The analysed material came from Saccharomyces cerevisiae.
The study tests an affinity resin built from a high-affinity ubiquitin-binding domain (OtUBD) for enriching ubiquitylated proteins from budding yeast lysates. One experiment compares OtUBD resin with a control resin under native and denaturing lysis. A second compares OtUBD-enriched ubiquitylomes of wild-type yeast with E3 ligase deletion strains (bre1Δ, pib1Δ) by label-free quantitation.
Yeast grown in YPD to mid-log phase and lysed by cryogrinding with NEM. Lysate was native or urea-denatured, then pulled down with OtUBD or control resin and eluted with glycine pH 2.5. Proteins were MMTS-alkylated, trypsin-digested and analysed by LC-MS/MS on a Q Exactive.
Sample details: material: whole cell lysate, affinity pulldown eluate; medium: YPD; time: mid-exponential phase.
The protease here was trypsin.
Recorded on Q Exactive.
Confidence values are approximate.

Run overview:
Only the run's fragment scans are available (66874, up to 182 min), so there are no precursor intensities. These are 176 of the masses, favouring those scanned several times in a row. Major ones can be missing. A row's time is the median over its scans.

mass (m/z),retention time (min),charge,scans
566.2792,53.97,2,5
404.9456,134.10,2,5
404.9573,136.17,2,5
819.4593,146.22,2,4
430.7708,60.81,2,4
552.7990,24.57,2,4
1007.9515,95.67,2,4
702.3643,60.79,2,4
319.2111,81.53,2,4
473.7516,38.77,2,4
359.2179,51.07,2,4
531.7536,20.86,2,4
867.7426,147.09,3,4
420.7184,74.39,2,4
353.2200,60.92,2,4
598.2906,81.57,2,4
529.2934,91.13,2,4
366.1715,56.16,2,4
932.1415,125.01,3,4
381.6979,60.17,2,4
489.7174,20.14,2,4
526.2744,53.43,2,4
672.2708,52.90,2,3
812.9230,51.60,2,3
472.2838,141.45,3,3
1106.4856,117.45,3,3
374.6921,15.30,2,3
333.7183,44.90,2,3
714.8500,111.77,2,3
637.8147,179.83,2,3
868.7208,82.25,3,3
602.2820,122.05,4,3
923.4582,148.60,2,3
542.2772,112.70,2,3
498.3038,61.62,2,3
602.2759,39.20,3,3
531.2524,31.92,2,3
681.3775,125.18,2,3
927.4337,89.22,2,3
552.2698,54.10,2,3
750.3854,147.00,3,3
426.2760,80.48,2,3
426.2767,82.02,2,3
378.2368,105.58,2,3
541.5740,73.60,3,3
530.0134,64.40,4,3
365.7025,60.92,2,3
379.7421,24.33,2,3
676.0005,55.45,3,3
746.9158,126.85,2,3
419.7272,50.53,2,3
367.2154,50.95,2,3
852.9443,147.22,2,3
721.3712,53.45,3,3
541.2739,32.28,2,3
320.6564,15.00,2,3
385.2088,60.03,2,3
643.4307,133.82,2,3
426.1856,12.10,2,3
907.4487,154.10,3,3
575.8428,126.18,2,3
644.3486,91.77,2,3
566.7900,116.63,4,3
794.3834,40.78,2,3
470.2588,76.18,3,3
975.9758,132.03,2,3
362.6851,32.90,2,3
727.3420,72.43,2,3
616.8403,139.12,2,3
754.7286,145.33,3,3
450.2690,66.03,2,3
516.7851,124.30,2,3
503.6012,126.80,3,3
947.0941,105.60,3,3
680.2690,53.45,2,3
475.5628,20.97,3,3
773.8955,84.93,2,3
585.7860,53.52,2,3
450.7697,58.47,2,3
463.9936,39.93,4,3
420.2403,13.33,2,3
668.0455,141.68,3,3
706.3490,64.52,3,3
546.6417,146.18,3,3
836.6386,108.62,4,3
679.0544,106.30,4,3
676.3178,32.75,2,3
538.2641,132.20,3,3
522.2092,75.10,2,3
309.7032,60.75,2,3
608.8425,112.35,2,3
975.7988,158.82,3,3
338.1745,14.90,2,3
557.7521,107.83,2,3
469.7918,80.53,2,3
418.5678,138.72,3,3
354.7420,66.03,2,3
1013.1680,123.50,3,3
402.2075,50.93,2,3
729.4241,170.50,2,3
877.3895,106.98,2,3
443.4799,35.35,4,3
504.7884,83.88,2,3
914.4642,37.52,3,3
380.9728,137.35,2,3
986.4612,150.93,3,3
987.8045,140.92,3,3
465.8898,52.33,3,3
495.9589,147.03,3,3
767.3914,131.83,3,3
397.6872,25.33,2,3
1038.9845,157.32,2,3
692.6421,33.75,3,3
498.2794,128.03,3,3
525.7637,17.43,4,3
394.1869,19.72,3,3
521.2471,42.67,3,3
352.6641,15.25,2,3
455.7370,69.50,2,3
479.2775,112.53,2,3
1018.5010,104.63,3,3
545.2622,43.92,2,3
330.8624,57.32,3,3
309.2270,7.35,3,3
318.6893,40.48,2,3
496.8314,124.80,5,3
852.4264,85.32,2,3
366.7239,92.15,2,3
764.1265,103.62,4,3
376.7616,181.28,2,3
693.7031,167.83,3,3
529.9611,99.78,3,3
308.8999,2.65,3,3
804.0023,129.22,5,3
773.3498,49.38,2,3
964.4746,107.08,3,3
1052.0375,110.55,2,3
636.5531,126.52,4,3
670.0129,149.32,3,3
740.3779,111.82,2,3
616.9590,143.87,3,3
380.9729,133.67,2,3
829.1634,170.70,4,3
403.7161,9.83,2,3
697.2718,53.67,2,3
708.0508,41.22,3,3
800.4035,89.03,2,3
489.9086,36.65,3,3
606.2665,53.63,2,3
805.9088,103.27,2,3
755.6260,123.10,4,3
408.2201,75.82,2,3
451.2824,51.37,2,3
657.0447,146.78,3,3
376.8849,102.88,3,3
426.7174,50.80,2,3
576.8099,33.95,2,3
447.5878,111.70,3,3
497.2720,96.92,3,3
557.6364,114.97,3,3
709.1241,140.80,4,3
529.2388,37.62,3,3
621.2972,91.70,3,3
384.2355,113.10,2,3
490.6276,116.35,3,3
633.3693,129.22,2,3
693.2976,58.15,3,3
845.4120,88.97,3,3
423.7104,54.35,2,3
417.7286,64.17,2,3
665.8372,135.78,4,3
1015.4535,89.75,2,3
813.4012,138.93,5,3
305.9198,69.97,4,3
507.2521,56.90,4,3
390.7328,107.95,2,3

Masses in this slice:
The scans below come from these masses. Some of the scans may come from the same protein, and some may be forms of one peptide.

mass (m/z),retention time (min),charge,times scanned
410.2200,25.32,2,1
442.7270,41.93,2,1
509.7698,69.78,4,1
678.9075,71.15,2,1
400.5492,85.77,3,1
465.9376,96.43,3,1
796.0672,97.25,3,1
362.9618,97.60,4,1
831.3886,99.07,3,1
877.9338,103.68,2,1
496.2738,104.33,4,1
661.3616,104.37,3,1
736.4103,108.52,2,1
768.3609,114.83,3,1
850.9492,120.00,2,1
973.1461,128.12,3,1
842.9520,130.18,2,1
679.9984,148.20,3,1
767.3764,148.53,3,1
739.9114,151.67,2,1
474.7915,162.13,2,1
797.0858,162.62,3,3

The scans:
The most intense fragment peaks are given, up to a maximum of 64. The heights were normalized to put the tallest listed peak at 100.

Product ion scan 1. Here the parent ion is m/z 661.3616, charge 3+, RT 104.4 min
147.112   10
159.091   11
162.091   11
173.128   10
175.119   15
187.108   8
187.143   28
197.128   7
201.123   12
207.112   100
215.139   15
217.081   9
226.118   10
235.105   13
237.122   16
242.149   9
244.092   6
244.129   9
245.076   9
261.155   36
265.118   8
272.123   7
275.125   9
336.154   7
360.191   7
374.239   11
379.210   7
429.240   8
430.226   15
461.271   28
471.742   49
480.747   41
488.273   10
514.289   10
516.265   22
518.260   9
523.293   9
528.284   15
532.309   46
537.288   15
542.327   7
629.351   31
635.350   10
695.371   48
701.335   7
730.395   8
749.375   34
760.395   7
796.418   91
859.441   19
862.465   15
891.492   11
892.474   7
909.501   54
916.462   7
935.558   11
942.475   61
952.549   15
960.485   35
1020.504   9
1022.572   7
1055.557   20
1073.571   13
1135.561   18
Best match: IQHHITETILTYASLNK (prob. 99%)
Protein: Low-affinity phosphate transporter PHO91 (PHO91, P27514)
Annotated peaks: 147.112: y1 +K, 261.155: y2 +N, 374.239: y3 +L, 461.271: y4 +S, 532.309: y5 +A, 695.371: y6 +Y, 796.418: y7 +T, 909.501: y8 +L, 242.149: b2 +IQ, 379.210: b3 +H, 516.265: b4 +H, 629.351: b5 +I, 730.395: b6 +T, 859.441: b7 +E, 430.226: b7 2+, 960.485: b8 +T, 480.747: b8 2+, 1073.571: b9 +I, 537.288: b9 2+, 244.129: y2-NH3, 891.492: y8-H2O, 892.474: y8-NH3, 942.475: b8-H2O, 471.742: b8-H2O 2+, 1055.557: b9-H2O, 528.284: b9-H2O 2+, 635.350: b11-H2O 2+, 488.273: a4, 173.128: int SL-CO, 187.143: int IT-CO, 197.128: int IT-H2O, 201.123: int SL, 207.112: int YA-CO, 215.139: int IT, 235.105: int YA, 237.122: int TY-CO, 265.118: int TY, 275.125: int HH, 336.154: int TYA

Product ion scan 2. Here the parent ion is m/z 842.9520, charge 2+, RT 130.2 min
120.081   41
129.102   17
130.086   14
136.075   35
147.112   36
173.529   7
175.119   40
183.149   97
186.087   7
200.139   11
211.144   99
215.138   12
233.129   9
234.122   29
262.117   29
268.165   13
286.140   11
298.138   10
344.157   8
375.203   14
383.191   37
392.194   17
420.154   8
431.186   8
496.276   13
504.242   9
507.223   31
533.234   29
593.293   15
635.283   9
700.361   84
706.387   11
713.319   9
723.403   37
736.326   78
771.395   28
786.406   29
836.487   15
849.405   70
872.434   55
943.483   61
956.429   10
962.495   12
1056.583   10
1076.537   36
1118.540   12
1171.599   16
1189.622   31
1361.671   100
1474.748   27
Best match: IPIGDLNIITQDNMK (prob. 99%)
Protein: 5'-AMP-activated protein kinase subunit gamma (SNF4, P12904)
Annotated peaks: 147.112: y1 +K, 392.194: y3 +NM, 507.223: y4 +D, 635.283: y5 +Q, 736.326: y6 +T, 849.405: y7 +I, 962.495: y8 +I, 1076.537: y9 +N, 1189.622: y10 +L, 1361.671: y12 +GD, 1474.748: y13 +I, 786.406: y14 2+ +P, 211.144: b2 +IP, 496.276: b5 +IGD, 723.403: b7 +LN, 836.487: b8 +I, 129.102: y1-H2O, 130.086: y1-NH3, 1171.599: y10-H2O, 183.149: a2, 215.138: int IT, 268.165: int PIG, 286.140: int IGD, 383.191: int PIGD

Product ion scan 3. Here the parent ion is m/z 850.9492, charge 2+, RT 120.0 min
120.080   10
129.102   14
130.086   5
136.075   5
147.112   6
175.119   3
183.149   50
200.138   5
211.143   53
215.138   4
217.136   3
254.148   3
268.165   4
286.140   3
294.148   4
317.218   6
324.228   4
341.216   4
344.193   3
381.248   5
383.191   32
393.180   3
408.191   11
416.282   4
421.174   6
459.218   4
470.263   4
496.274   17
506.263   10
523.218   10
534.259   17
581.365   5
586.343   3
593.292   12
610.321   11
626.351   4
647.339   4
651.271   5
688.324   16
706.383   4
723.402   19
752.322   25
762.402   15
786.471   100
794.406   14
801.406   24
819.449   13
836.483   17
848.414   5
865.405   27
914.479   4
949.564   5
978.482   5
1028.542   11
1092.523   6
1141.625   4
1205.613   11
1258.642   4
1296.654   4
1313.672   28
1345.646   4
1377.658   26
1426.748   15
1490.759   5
Against scan 2, the neutral mass is about 15.99 Da heavier. Recurring here: that scan's b2, b5, b7, b8 and y1. Moved by the same mass: scan 2's y3 to 408.191, y4 to 523.218, y5 to 651.271, y6 to 752.322, y7 to 865.405.
Best match: IPIGDLNIITQDNM[Oxidation]K (prob. 99%)
Protein: 5'-AMP-activated protein kinase subunit gamma (SNF4, P12904)
Annotated peaks: 147.112: y1 +K, 294.148: y2 +M[Oxidation], 408.191: y3 +N, 523.218: y4 +D, 651.271: y5 +Q, 752.322: y6 +T, 865.405: y7 +I, 978.482: y8 +I, 1092.523: y9 +N, 1205.613: y10 +L, 1377.658: y12 +GD, 1490.759: y13 +I, 794.406: y14 2+ +P, 211.143: b2 +IP, 324.228: b3 +I, 381.248: b4 +G, 496.274: b5 +D, 723.402: b7 +LN, 836.483: b8 +I, 949.564: b9 +I, 129.102: y1-H2O, 130.086: y1-NH3, 344.193: y3-CH4SO, 459.218: y4-CH4SO, 688.324: y6-CH4SO, 801.406: y7-CH4SO, 1313.672: y12-CH4SO, 1426.748: y13-CH4SO, 762.402: y14-CH4SO 2+, 706.383: b7-NH3, 819.449: b8-NH3, 183.149: a2, 215.138: int IT, 268.165: int PIG, 286.140: int IGD, 341.216: int LNI, 383.191: int PIGD, 610.321: int PIGDLN

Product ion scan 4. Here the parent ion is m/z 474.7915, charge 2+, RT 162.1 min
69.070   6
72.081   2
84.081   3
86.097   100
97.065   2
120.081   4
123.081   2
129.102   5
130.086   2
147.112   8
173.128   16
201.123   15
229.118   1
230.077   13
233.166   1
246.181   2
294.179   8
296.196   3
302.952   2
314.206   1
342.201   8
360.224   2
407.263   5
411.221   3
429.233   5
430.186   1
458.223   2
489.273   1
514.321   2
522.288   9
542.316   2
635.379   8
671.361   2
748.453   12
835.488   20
Best match: ISLLDLFK (prob. 99%)
Protein: Phosphatidylserine decarboxylase proenzyme 2 (PSD2, P53037)
Annotated peaks: 147.112: y1 +K, 294.179: y2 +F, 407.263: y3 +L, 522.288: y4 +D, 635.379: y5 +L, 748.453: y6 +L, 835.488: y7 +S, 201.123: b2 +IS, 314.206: b3 +L, 542.316: b5 +LD, 129.102: y1-H2O, 130.086: y1-NH3, 296.196: b3-H2O, 173.128: a2, 514.321: a5, 229.118: int LD, 342.201: int LLD, 429.233: int SLLD, 84.081: imm(K-NH3), 86.097: imm(L/I), 120.081: imm(F)

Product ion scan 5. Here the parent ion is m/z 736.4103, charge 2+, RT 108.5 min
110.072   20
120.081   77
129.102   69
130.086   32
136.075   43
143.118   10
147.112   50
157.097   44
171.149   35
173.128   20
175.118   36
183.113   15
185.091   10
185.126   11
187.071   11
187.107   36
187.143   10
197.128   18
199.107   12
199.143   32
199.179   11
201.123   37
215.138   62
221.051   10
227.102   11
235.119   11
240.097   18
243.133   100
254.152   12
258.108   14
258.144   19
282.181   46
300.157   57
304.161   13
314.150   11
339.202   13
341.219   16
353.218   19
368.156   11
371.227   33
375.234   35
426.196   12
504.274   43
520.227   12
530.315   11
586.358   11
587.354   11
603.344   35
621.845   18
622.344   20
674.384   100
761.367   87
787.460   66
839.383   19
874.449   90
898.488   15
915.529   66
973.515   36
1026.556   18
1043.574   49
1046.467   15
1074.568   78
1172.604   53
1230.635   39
Best match: VSIEQQLAVESIR (prob. 99%)
Protein: 5'-AMP-activated protein kinase subunit gamma (SNF4, P12904)
Annotated peaks: 175.118: y1 +R, 375.234: y3 +SI, 504.274: y4 +E, 603.344: y5 +V, 674.384: y6 +A, 787.460: y7 +L, 915.529: y8 +Q, 1043.574: y9 +Q, 1172.604: y10 +E, 187.107: b2 +VS, 898.488: y8-NH3, 1026.556: y9-NH3, 282.181: b3-H2O, 300.157: int AVE

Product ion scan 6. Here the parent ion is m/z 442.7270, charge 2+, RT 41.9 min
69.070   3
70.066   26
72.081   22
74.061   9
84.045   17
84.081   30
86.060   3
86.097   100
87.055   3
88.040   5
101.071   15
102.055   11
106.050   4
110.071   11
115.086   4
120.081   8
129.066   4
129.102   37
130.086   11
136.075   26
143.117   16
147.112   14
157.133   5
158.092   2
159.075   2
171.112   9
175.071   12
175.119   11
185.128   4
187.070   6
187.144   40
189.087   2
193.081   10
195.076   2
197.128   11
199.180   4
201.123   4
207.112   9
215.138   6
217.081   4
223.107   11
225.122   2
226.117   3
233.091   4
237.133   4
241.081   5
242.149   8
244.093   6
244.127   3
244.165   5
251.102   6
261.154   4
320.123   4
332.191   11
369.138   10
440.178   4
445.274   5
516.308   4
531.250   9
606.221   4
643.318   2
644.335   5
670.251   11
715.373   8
Best match: [Gln->pyro-Glu]-QEQALANK (prob. 99%)
Protein: Inorganic phosphate transporter PHO86 (PHO86, P46956)
Annotated peaks: 147.112: y1 +K, 261.154: y2 +N, 332.191: y3 +A, 445.274: y4 +L, 516.308: y5 +A, 241.081: b2 +[Gln->pyro-Glu]-QE, 369.138: b3 +Q, 440.178: b4 +A, 129.102: y1-H2O, 130.086: y1-NH3, 244.127: y2-NH3, 84.045: a1, 84.081: imm(K-NH3), 86.097: imm(L/I), 87.055: imm(N), 101.071: imm(Q), 102.055: imm(E)
Probably mixed in: AVALGSPDR (2+, m/z 443.24): 171.112: b2, 175.119: y1, 242.149: b3, 531.250: y5, 644.335: y6, 715.373: y7

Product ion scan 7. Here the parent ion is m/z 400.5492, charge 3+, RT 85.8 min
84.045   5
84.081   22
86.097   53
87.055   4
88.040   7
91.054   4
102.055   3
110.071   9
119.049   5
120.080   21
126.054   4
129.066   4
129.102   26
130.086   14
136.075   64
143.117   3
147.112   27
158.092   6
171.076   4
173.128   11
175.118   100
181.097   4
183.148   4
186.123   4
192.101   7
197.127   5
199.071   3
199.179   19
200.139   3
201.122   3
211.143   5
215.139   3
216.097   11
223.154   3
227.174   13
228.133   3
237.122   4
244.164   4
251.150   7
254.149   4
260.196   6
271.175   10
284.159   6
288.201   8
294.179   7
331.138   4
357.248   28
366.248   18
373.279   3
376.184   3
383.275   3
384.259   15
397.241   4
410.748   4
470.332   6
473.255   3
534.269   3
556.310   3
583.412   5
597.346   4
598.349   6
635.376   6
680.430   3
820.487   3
Best match: YTDGKFDLLK (prob. 99%)
Protein: Serine/threonine-protein kinase RIO1 (RIO1, Q12196)
Annotated peaks: 147.112: y1 +K, 260.196: y2 +L, 373.279: y3 +L, 635.376: y5 +FD, 820.487: y7 +GK, 410.748: y7 2+, 129.102: y1-H2O, 130.086: y1-NH3, 237.122: a2, 376.184: int FDL, 84.081: imm(K-NH3), 86.097: imm(L/I), 88.040: imm(D), 120.080: imm(F), 136.075: imm(Y)

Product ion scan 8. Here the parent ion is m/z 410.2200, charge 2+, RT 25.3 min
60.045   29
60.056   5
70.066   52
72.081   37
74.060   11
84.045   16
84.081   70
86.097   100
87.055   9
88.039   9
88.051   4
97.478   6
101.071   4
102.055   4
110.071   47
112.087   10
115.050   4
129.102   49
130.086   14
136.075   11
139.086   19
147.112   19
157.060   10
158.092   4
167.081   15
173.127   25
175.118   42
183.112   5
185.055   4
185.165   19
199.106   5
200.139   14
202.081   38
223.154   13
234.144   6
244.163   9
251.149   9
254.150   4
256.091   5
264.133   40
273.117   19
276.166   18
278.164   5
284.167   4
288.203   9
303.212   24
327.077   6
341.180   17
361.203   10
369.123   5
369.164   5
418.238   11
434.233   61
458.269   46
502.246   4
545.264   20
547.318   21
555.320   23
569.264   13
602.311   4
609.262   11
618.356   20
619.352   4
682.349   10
Best match: SNAISTAR (prob. 98%)
Protein: Pre-mRNA-splicing factor SYF1 (SYF1, Q04048)
Annotated peaks: 175.118: y1 +R, 434.233: y4 +STA, 547.318: y5 +I, 618.356: y6 +A, 202.081: b2 +SN, 273.117: b3 +A, 158.092: y1-NH3, 185.055: b2-NH3, 256.091: b3-NH3, 60.045: a1, 74.060: imm(T), 86.097: imm(L/I), 87.055: imm(N), 112.087: imm(R-NH3)

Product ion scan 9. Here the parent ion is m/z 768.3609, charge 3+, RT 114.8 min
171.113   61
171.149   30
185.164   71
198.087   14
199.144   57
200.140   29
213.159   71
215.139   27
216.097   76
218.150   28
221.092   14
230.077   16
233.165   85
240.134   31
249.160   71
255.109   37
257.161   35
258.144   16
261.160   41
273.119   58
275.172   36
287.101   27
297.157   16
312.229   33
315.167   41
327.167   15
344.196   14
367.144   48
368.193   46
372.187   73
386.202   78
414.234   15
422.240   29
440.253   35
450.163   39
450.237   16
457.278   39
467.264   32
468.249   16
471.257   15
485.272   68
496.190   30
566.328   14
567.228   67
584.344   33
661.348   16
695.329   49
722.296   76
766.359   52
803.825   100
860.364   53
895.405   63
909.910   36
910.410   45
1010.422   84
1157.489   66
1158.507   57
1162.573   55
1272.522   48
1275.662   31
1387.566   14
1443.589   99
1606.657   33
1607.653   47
Best match: LGSQVVLYGNDFDEAKAEC[Methylthio]AK (prob. 99%)
Protein: Threonine dehydratase, mitochondrial (ILV1, P00927)
Annotated peaks: 218.150: y2 +AK, 367.144: y3 +C[Methylthio], 496.190: y4 +E, 567.228: y5 +A, 695.329: y6 +K, 766.359: y7 +A, 895.405: y8 +E, 1010.422: y9 +D, 1157.489: y10 +F, 1272.522: y11 +D, 1443.589: y13 +GN, 722.296: y13 2+, 1606.657: y14 +Y, 803.825: y14 2+, 860.364: y15 2+ +L, 909.910: y16 2+ +V, 171.113: b2 +LG, 258.144: b3 +S, 386.202: b4 +Q, 485.272: b5 +V, 584.344: b6 +V, 200.140: y2-H2O, 240.134: b3-H2O, 368.193: b4-H2O, 467.264: b5-H2O, 468.249: b5-NH3, 566.328: b6-H2O, 457.278: a5, 171.149: int VV-CO, 185.164: int VL-CO, 198.087: int SQ-H2O, 199.144: int VV, 213.159: int VL, 216.097: int SQ, 221.092: int YG, 230.077: int ND, 255.109: int GSQ-H2O, 273.119: int GSQ, 287.101: int GND, 297.157: int SQV-H2O, 312.229: int VVL, 315.167: int SQV, 372.187: int GSQV, 414.234: int SQVV, 450.163: int YGND, 910.410: y16 2+ isotope, 1607.653: y14 isotope

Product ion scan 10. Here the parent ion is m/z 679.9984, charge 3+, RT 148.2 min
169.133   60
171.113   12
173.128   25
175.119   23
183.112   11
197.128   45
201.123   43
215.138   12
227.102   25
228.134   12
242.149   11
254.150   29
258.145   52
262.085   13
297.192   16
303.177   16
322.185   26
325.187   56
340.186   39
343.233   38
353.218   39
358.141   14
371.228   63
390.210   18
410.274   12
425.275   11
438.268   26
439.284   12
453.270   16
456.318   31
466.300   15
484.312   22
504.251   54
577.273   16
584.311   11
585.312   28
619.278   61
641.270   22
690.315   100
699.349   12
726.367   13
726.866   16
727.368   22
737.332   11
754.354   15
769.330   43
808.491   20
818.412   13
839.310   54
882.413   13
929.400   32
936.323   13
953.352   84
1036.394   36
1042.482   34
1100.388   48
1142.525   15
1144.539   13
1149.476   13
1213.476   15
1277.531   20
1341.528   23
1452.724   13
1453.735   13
Best match: DYLLHDGDIIQLGM[Oxidation]DFR at M+1 (prob. 90%)
Protein: E3 ubiquitin-protein ligase DMA1 (DMA1, P38823)
Annotated peaks: 175.119: y1 +R, 322.185: y2 +F, 641.270: y5 +GM[Oxidation]D, 754.354: y6 +L, 882.413: y7 +Q, 929.400: b8, 1042.482: b9 +I, 1453.735: b13, 727.368: b13 2+, 577.273: y5-CH4SO, 737.332: y6-NH3, 818.412: y7-CH4SO

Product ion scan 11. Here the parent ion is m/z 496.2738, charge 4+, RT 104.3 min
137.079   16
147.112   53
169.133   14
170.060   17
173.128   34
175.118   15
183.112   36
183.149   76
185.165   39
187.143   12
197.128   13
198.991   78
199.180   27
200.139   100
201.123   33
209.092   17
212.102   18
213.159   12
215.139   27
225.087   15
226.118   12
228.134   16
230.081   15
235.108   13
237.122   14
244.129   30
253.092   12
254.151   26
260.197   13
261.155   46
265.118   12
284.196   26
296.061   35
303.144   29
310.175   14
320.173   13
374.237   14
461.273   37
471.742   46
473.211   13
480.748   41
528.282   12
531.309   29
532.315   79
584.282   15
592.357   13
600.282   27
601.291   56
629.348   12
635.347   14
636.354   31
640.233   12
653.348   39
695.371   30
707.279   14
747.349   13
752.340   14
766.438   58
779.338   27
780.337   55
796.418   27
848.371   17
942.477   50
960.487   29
Same neutral mass as scan 1, in a different charge state and at about the same time. Shared peaks include scan 1's b8, b8 2+, y1, y2, y3, y4, y6 and y7.
Best match: IQHHITETILTYASLNK (prob. 99%)
Protein: Low-affinity phosphate transporter PHO91 (PHO91, P27514)
Annotated peaks: 147.112: y1 +K, 261.155: y2 +N, 374.237: y3 +L, 461.273: y4 +S, 695.371: y6 +YA, 796.418: y7 +T, 629.348: b5, 960.487: b8 +TET, 480.748: b8 2+, 244.129: y2-NH3, 942.477: b8-H2O, 471.742: b8-H2O 2+, 528.282: b9-H2O 2+, 635.347: b11-H2O 2+

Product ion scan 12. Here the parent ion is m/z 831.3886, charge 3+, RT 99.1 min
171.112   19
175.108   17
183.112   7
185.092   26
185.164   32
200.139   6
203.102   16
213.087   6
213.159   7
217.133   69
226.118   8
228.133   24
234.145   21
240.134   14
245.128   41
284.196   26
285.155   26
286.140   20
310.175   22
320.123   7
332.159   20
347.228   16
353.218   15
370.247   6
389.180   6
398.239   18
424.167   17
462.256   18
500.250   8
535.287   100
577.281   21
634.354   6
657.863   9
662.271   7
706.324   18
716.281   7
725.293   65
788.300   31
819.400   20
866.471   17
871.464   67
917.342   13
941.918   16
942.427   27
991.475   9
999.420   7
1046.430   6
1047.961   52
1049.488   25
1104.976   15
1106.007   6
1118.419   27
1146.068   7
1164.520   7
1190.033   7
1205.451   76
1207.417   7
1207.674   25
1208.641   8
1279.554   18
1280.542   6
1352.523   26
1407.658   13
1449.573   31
Best match: LGLNPDSGTTEKDDTELEDDLSK (prob. 99%)
Protein: RNA polymerase II subunit B1 CTD phosphatase RTR1 (RTR1, P40084)
Annotated peaks: 234.145: y2 +SK, 347.228: y3 +L, 462.256: y4 +D, 577.281: y5 +D, 706.324: y6 +E, 819.400: y7 +L, 1049.488: y9 +TE, 1164.520: y10 +D, 1279.554: y11 +D, 1407.658: y12 +K, 941.918: y17 2+, 1047.961: y19 2+ +PD, 1104.976: y20 2+ +N, 1190.033: y22 2+ +GL, 171.112: b2 +LG, 284.196: b3 +L, 398.239: b4 +N, 370.247: a4, 285.155: int GLN, 942.427: y17 2+ isotope

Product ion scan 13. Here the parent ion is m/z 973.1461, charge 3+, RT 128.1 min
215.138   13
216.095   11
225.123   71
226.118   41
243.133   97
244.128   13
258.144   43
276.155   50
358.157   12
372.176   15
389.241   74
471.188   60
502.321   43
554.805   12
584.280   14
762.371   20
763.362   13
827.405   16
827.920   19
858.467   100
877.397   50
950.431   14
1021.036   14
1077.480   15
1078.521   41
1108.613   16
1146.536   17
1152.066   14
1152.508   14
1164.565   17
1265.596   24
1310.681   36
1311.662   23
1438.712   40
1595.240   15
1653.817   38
Best match: [Carbamyl]-SLEDKFDSLSVSQGASDHINNQLLEK (prob. 40%)
Protein: Serine/threonine-protein kinase RIO1 (RIO1, Q12196), if the peptide is right
Annotated peaks: 276.155: y2 +EK, 389.241: y3 +L, 502.321: y4 +L, 858.467: y7 +NNQ, 1108.613: y9 +HI, 554.805: y9 2+, 1310.681: y11 +SD, 1438.712: y13 +GA, 1653.817: y15 +SQ, 827.405: y15 2+, 244.128: b2 +[Carbamyl]-SL, 763.362: b6, 1078.521: b9 +DSL, 258.144: y2-H2O, 226.118: b2-H2O, 215.138: int LE-CO, 216.095: int SQ, 225.123: int LE-H2O, 243.133: int LE

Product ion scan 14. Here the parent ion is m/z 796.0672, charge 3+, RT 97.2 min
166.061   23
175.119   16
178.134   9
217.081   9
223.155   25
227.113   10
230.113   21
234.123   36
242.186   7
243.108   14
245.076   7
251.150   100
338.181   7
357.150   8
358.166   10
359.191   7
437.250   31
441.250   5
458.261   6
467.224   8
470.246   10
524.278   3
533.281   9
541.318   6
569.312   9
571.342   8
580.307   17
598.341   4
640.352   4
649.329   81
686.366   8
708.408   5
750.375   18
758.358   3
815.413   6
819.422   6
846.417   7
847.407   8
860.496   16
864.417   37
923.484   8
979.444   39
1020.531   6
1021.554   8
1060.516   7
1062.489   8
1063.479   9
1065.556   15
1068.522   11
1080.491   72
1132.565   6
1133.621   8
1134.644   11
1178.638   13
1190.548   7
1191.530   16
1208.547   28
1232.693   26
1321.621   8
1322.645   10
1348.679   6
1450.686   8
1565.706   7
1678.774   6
Best match: LHSELKLDELQTDNTPDYVR (prob. 99%)
Protein: Threonine dehydratase, mitochondrial (ILV1, P00927)
Annotated peaks: 175.119: y1 +R, 437.250: y3 +YV, 649.329: y5 +PD, 750.375: y6 +T, 864.417: y7 +N, 979.444: y8 +D, 1080.491: y9 +T, 1208.547: y10 +Q, 1450.686: y12 +EL, 1565.706: y13 +D, 1678.774: y14 +L, 1068.522: y18 2+, 251.150: b2 +LH, 338.181: b3 +S, 467.224: b4 +E, 580.307: b5 +L, 708.408: b6 +K, 1065.556: b9 +LDE, 533.281: b9 2+, 1178.638: b10 +L, 1062.489: y9-H2O, 1190.548: y10-H2O, 1191.530: y10-NH3, 524.278: b9-H2O 2+, 223.155: a2, 217.081: int SE, 230.113: int QT, 242.186: int LK, 245.076: int DE, 458.261: int SELK

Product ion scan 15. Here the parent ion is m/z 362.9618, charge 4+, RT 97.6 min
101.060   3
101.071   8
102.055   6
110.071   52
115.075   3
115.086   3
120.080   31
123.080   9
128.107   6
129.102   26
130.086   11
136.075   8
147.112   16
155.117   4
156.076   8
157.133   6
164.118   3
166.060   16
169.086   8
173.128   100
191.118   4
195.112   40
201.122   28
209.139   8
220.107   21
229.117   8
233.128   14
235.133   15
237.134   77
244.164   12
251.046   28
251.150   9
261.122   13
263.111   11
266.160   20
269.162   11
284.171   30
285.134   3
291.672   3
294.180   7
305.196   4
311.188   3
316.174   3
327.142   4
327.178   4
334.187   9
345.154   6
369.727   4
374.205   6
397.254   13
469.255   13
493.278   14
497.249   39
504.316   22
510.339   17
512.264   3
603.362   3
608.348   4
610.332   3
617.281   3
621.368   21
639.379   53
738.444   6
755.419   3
Best match: VHPYITVELLHK (prob. 99%)
Protein: Protein SOP4 (SOP4, P39543)
Annotated peaks: 147.112: y1 +K, 284.171: y2 +H, 397.254: y3 +L, 510.339: y4 +L, 639.379: y5 +E, 738.444: y6 +V, 369.727: y6 2+, 237.134: b2 +VH, 334.187: b3 +P, 497.249: b4 +Y, 610.332: b5 +I, 129.102: y1-H2O, 130.086: y1-NH3, 266.160: y2-H2O, 621.368: y5-H2O, 311.188: y5-H2O 2+, 316.174: b3-H2O, 209.139: a2, 469.255: a4, 374.205: int PYI, 493.278: int ELLH, 102.055: imm(E), 110.071: imm(H), 136.075: imm(Y)

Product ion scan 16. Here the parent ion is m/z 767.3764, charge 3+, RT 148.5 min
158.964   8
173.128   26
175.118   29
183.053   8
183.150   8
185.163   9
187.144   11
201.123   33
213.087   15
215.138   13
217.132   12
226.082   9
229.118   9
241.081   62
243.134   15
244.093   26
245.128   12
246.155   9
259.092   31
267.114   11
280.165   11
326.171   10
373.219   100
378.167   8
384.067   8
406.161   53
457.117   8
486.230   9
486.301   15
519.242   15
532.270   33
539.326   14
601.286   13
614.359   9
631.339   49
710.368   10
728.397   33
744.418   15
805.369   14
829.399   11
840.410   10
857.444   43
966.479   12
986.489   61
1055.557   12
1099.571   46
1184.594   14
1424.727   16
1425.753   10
Best match: [Acetyl]-SEFLNENPDILEENQLPTR (prob. 99%)
Protein: MIP18 family protein YHR122W (YHR122W, P38829)
Annotated peaks: 175.118: y1 +R, 373.219: y3 +PT, 486.301: y4 +L, 614.359: y5 +Q, 728.397: y6 +N, 857.444: y7 +E, 986.489: y8 +E, 1099.571: y9 +L, 1424.727: y12 +PDI, 259.092: b2 +[Acetyl]-SE, 406.161: b3 +F, 519.242: b4 +L, 840.410: y7-NH3, 241.081: b2-H2O, 378.167: a3, 201.123: int DI-CO, 213.087: int PD, 215.138: int LE-CO, 226.082: int NE-H2O, 229.118: int DI, 243.134: int LE, 244.093: int NE, 326.171: int PDI

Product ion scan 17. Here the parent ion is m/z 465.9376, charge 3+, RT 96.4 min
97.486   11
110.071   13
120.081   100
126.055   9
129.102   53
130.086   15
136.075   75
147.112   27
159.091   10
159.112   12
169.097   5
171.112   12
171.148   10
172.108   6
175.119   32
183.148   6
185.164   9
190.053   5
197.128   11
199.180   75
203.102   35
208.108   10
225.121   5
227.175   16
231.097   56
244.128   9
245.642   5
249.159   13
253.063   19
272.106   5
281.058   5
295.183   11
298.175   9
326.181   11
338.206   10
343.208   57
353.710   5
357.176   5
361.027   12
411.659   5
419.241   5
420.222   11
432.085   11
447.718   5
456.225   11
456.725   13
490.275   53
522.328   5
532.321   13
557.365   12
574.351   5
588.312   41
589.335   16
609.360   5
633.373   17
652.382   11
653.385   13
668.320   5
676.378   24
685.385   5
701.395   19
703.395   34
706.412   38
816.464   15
Best match: KILTTYSVFPAR (prob. 99%)
Protein: Tubulin gamma chain (TUB4, P53378)
Annotated peaks: 175.119: y1 +R, 343.208: y3 +PA, 172.108: y3 2+, 490.275: y4 +F, 245.642: y4 2+, 676.378: y6 +SV, 420.222: y7 2+ +Y, 557.365: b5, 326.181: y3-NH3, 703.395: b6-NH3, 120.081: imm(F), 136.075: imm(Y)

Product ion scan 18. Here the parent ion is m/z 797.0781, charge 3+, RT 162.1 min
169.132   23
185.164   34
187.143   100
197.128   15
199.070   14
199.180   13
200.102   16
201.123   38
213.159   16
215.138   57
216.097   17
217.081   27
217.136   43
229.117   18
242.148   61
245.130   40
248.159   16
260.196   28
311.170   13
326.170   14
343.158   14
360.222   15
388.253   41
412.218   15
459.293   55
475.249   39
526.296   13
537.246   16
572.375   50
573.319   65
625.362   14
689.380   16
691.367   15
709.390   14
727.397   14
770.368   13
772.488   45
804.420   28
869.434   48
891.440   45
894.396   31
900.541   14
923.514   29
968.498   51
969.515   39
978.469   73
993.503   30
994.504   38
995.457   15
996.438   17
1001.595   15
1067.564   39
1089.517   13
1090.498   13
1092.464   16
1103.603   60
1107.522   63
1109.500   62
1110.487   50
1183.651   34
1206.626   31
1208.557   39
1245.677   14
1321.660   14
Best match: VAQQVVDEVVLVNTDEIC[Methylthio]AAVK at M+1 (prob. 99%)
Protein: Threonine dehydratase, mitochondrial (ILV1, P00927)
Annotated peaks: 388.253: y4, 537.246: y5 +C[Methylthio], 894.396: y8 +DEI, 995.457: y9 +T, 1109.500: y10 +N, 1208.557: y11 +V, 1321.660: y12 +L, 526.296: b5, 625.362: b6 +V, 869.434: b8 +DE, 968.498: b9 +V, 1067.564: b10 +V, 1092.464: y10-NH3, 242.148: int AAV

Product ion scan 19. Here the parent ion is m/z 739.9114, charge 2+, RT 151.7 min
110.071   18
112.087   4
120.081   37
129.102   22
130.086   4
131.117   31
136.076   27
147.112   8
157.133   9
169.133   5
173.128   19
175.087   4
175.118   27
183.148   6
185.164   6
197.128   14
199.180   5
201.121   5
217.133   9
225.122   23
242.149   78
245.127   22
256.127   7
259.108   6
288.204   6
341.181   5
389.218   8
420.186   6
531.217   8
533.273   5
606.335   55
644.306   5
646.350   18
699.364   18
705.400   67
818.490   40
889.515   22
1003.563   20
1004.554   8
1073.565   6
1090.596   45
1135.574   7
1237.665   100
Best match: IQFSNAIVGNFLR (prob. 99%)
Protein: Peroxisomal ATPase PEX1 (PEX1, P24004)
Annotated peaks: 175.118: y1 +R, 288.204: y2 +L, 606.335: y5 +GNF, 705.400: y6 +V, 818.490: y7 +I, 889.515: y8 +A, 1003.563: y9 +N, 1090.596: y10 +S, 1237.665: y11 +F, 242.149: b2 +IQ, 389.218: b3 +F, 1073.565: y10-NH3, 225.122: b2-NH3, 644.306: b6-NH3, 420.186: int FSNA, 112.087: imm(R-NH3), 120.081: imm(F)

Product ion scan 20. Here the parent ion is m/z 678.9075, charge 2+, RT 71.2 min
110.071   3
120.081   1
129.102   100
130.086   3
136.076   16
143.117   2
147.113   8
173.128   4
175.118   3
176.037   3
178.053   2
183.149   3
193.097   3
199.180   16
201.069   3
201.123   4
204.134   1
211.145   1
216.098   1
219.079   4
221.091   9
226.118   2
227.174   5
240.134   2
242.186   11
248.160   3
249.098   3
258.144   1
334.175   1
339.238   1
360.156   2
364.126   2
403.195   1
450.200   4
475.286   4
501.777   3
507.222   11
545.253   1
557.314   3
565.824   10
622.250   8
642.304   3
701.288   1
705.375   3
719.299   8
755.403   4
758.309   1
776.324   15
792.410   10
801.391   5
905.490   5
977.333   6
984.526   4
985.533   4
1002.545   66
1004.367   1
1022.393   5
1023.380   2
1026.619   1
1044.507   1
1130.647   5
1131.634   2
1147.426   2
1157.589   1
Best match: ILKPISTENLTK (prob. 99%)
Protein: 1-acyl-sn-glycerol-3-phosphate acyltransferase (SLC1, P33333)
Annotated peaks: 147.113: y1 +K, 248.160: y2 +T, 475.286: y4 +NL, 705.375: y6 +TE, 792.410: y7 +S, 905.490: y8 +I, 1002.545: y9 +P, 501.777: y9 2+, 1130.647: y10 +K, 565.824: y10 2+, 227.174: b2 +IL, 129.102: y1-H2O, 130.086: y1-NH3, 984.526: y9-H2O, 557.314: y10-NH3 2+, 199.180: a2, 339.238: int LKP, 642.304: int PISTEN, 985.533: y9-H2O isotope

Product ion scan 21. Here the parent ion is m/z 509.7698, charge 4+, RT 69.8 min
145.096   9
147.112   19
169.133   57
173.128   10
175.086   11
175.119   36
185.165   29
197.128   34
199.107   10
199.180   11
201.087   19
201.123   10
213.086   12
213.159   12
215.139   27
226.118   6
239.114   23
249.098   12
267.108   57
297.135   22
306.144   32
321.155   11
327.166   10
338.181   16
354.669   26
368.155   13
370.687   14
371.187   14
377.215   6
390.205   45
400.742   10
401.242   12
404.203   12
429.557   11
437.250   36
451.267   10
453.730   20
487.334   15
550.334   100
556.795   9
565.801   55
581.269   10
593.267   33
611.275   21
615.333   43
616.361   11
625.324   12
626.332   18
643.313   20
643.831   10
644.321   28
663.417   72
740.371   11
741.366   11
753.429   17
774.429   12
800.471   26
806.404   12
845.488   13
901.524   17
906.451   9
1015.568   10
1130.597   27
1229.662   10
Best match: HETKDPVVN[Deamidated]NTHIIVYR (prob. 85%); HETKDPVVNN[Deamidated]THIIVYR (prob. 10%)
Too few site-determining ions to place the modification firmly.
Protein: Inorganic phosphate transporter PHO86 (PHO86, P46956)
Annotated peaks for the leading candidate: 175.119: y1 +R, 338.181: y2 +Y, 437.250: y3 +V, 550.334: y4 +I, 663.417: y5 +I, 800.471: y6 +H, 400.742: y6 2+, 901.524: y7 +T, 451.267: y7 2+, 1015.568: y8 +N, 1130.597: y9 +N[Deamidated], 565.801: y9 2+, 1229.662: y10 +V, 615.333: y10 2+, 267.108: b2 +HE, 368.155: b3 +T, 611.275: b5 +KD, 306.144: b5 2+, 354.669: b6 2+ +P, 404.203: b7 2+ +V, 321.155: y2-NH3, 556.795: y9-H2O 2+, 249.098: b2-H2O, 593.267: b5-H2O, 297.135: b5-H2O 2+, 239.114: a2, 169.133: int PV-CO, 185.165: int IV-CO, 197.128: int PV, 213.086: int DP, 213.159: int IV

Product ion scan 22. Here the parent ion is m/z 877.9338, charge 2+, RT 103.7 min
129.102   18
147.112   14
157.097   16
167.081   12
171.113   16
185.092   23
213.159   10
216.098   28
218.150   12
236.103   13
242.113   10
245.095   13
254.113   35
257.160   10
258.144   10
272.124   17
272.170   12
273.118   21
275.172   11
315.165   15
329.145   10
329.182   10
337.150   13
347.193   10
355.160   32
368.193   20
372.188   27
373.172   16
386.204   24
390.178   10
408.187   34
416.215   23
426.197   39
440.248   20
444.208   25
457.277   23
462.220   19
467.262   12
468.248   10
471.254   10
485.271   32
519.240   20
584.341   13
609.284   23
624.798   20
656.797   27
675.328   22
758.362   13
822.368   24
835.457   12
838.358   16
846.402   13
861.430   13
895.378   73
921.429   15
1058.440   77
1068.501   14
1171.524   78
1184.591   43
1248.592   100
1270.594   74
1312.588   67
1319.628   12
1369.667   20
Relative to scan 9, this peptide measures about 548.21 Da lighter. Shared peaks include that scan's b2, b3, b4, b5, b6 and y2. Shifted by that mass: that scan's y8 to 347.193 (y3 here), y9 to 462.220 (y4 here), y10 to 609.284 (y5 here), y13 to 895.378 (y8 here), y14 to 1058.440 (y9 here).
Best match: LGSQVVLYGNDFDEAK (prob. 99%)
Protein: Threonine dehydratase, mitochondrial (ILV1, P00927)
Annotated peaks: 147.112: y1 +K, 218.150: y2 +A, 347.193: y3 +E, 462.220: y4 +D, 609.284: y5 +F, 838.358: y7 +ND, 895.378: y8 +G, 1058.440: y9 +Y, 1171.524: y10 +L, 1270.594: y11 +V, 1369.667: y12 +V, 171.113: b2 +LG, 258.144: b3 +S, 386.204: b4 +Q, 485.271: b5 +V, 584.341: b6 +V, 129.102: y1-H2O, 329.182: y3-H2O, 444.208: y4-H2O, 368.193: b4-H2O, 467.262: b5-H2O, 468.248: b5-NH3, 457.277: a5, 273.118: int GSQ, 315.165: int SQV, 372.188: int GSQV

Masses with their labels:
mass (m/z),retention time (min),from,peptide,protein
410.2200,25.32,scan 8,SNAISTAR,SYF1
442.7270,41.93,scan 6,[Gln->pyro-Glu]-QEQALANK,PHO86
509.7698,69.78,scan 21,HETKDPVVN[Deamidated]NTHIIVYR (site uncertain),PHO86
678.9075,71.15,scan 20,ILKPISTENLTK,SLC1
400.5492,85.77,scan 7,YTDGKFDLLK,RIO1
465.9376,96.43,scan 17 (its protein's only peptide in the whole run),KILTTYSVFPAR,TUB4 (rests on one peptide)
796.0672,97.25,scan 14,LHSELKLDELQTDNTPDYVR,ILV1
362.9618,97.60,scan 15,VHPYITVELLHK,SOP4
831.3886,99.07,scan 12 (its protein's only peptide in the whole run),LGLNPDSGTTEKDDTELEDDLSK,RTR1 (rests on one peptide)
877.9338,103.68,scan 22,LGSQVVLYGNDFDEAK,ILV1
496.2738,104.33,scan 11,IQHHITETILTYASLNK,PHO91
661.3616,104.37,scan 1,IQHHITETILTYASLNK,PHO91
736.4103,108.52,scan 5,VSIEQQLAVESIR,SNF4
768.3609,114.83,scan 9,LGSQVVLYGNDFDEAKAEC[Methylthio]AK,ILV1
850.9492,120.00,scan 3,IPIGDLNIITQDNM[Oxidation]K,SNF4
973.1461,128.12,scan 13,[Carbamyl]-SLEDKFDSLSVSQGASDHINNQLLEK (only a guess),"RIO1, if the peptide is right"
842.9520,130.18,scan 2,IPIGDLNIITQDNMK,SNF4
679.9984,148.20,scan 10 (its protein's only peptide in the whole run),DYLLHDGDIIQLGM[Oxidation]DFR at M+1,DMA1 (rests on one peptide)
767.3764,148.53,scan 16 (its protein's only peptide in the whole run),[Acetyl]-SEFLNENPDILEENQLPTR,YHR122W (rests on one peptide)
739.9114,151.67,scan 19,IQFSNAIVGNFLR,PEX1
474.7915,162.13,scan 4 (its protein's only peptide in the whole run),ISLLDLFK,PSD2 (rests on one peptide)
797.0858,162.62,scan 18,VAQQVVDEVVLVNTDEIC[Methylthio]AAVK at M+1,ILV1

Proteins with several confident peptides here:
- Scans 2, 3 and 5: 2 peptides of 5'-AMP-activated protein kinase subunit gamma (SNF4, P12904). These scans cover residues 11-23 and 186-200 of its 322 residues.
- Scans 6 and 21: 2 peptides of Inorganic phosphate transporter PHO86 (PHO86, P46956). These scans cover residues 63-70 and 172-188 of its 311 residues.
- Scans 9, 14, 18 and 22: 4 peptides of Threonine dehydratase, mitochondrial (ILV1, P00927). These scans cover residues 46-65, 171-191 and 304-325 of its 576 residues.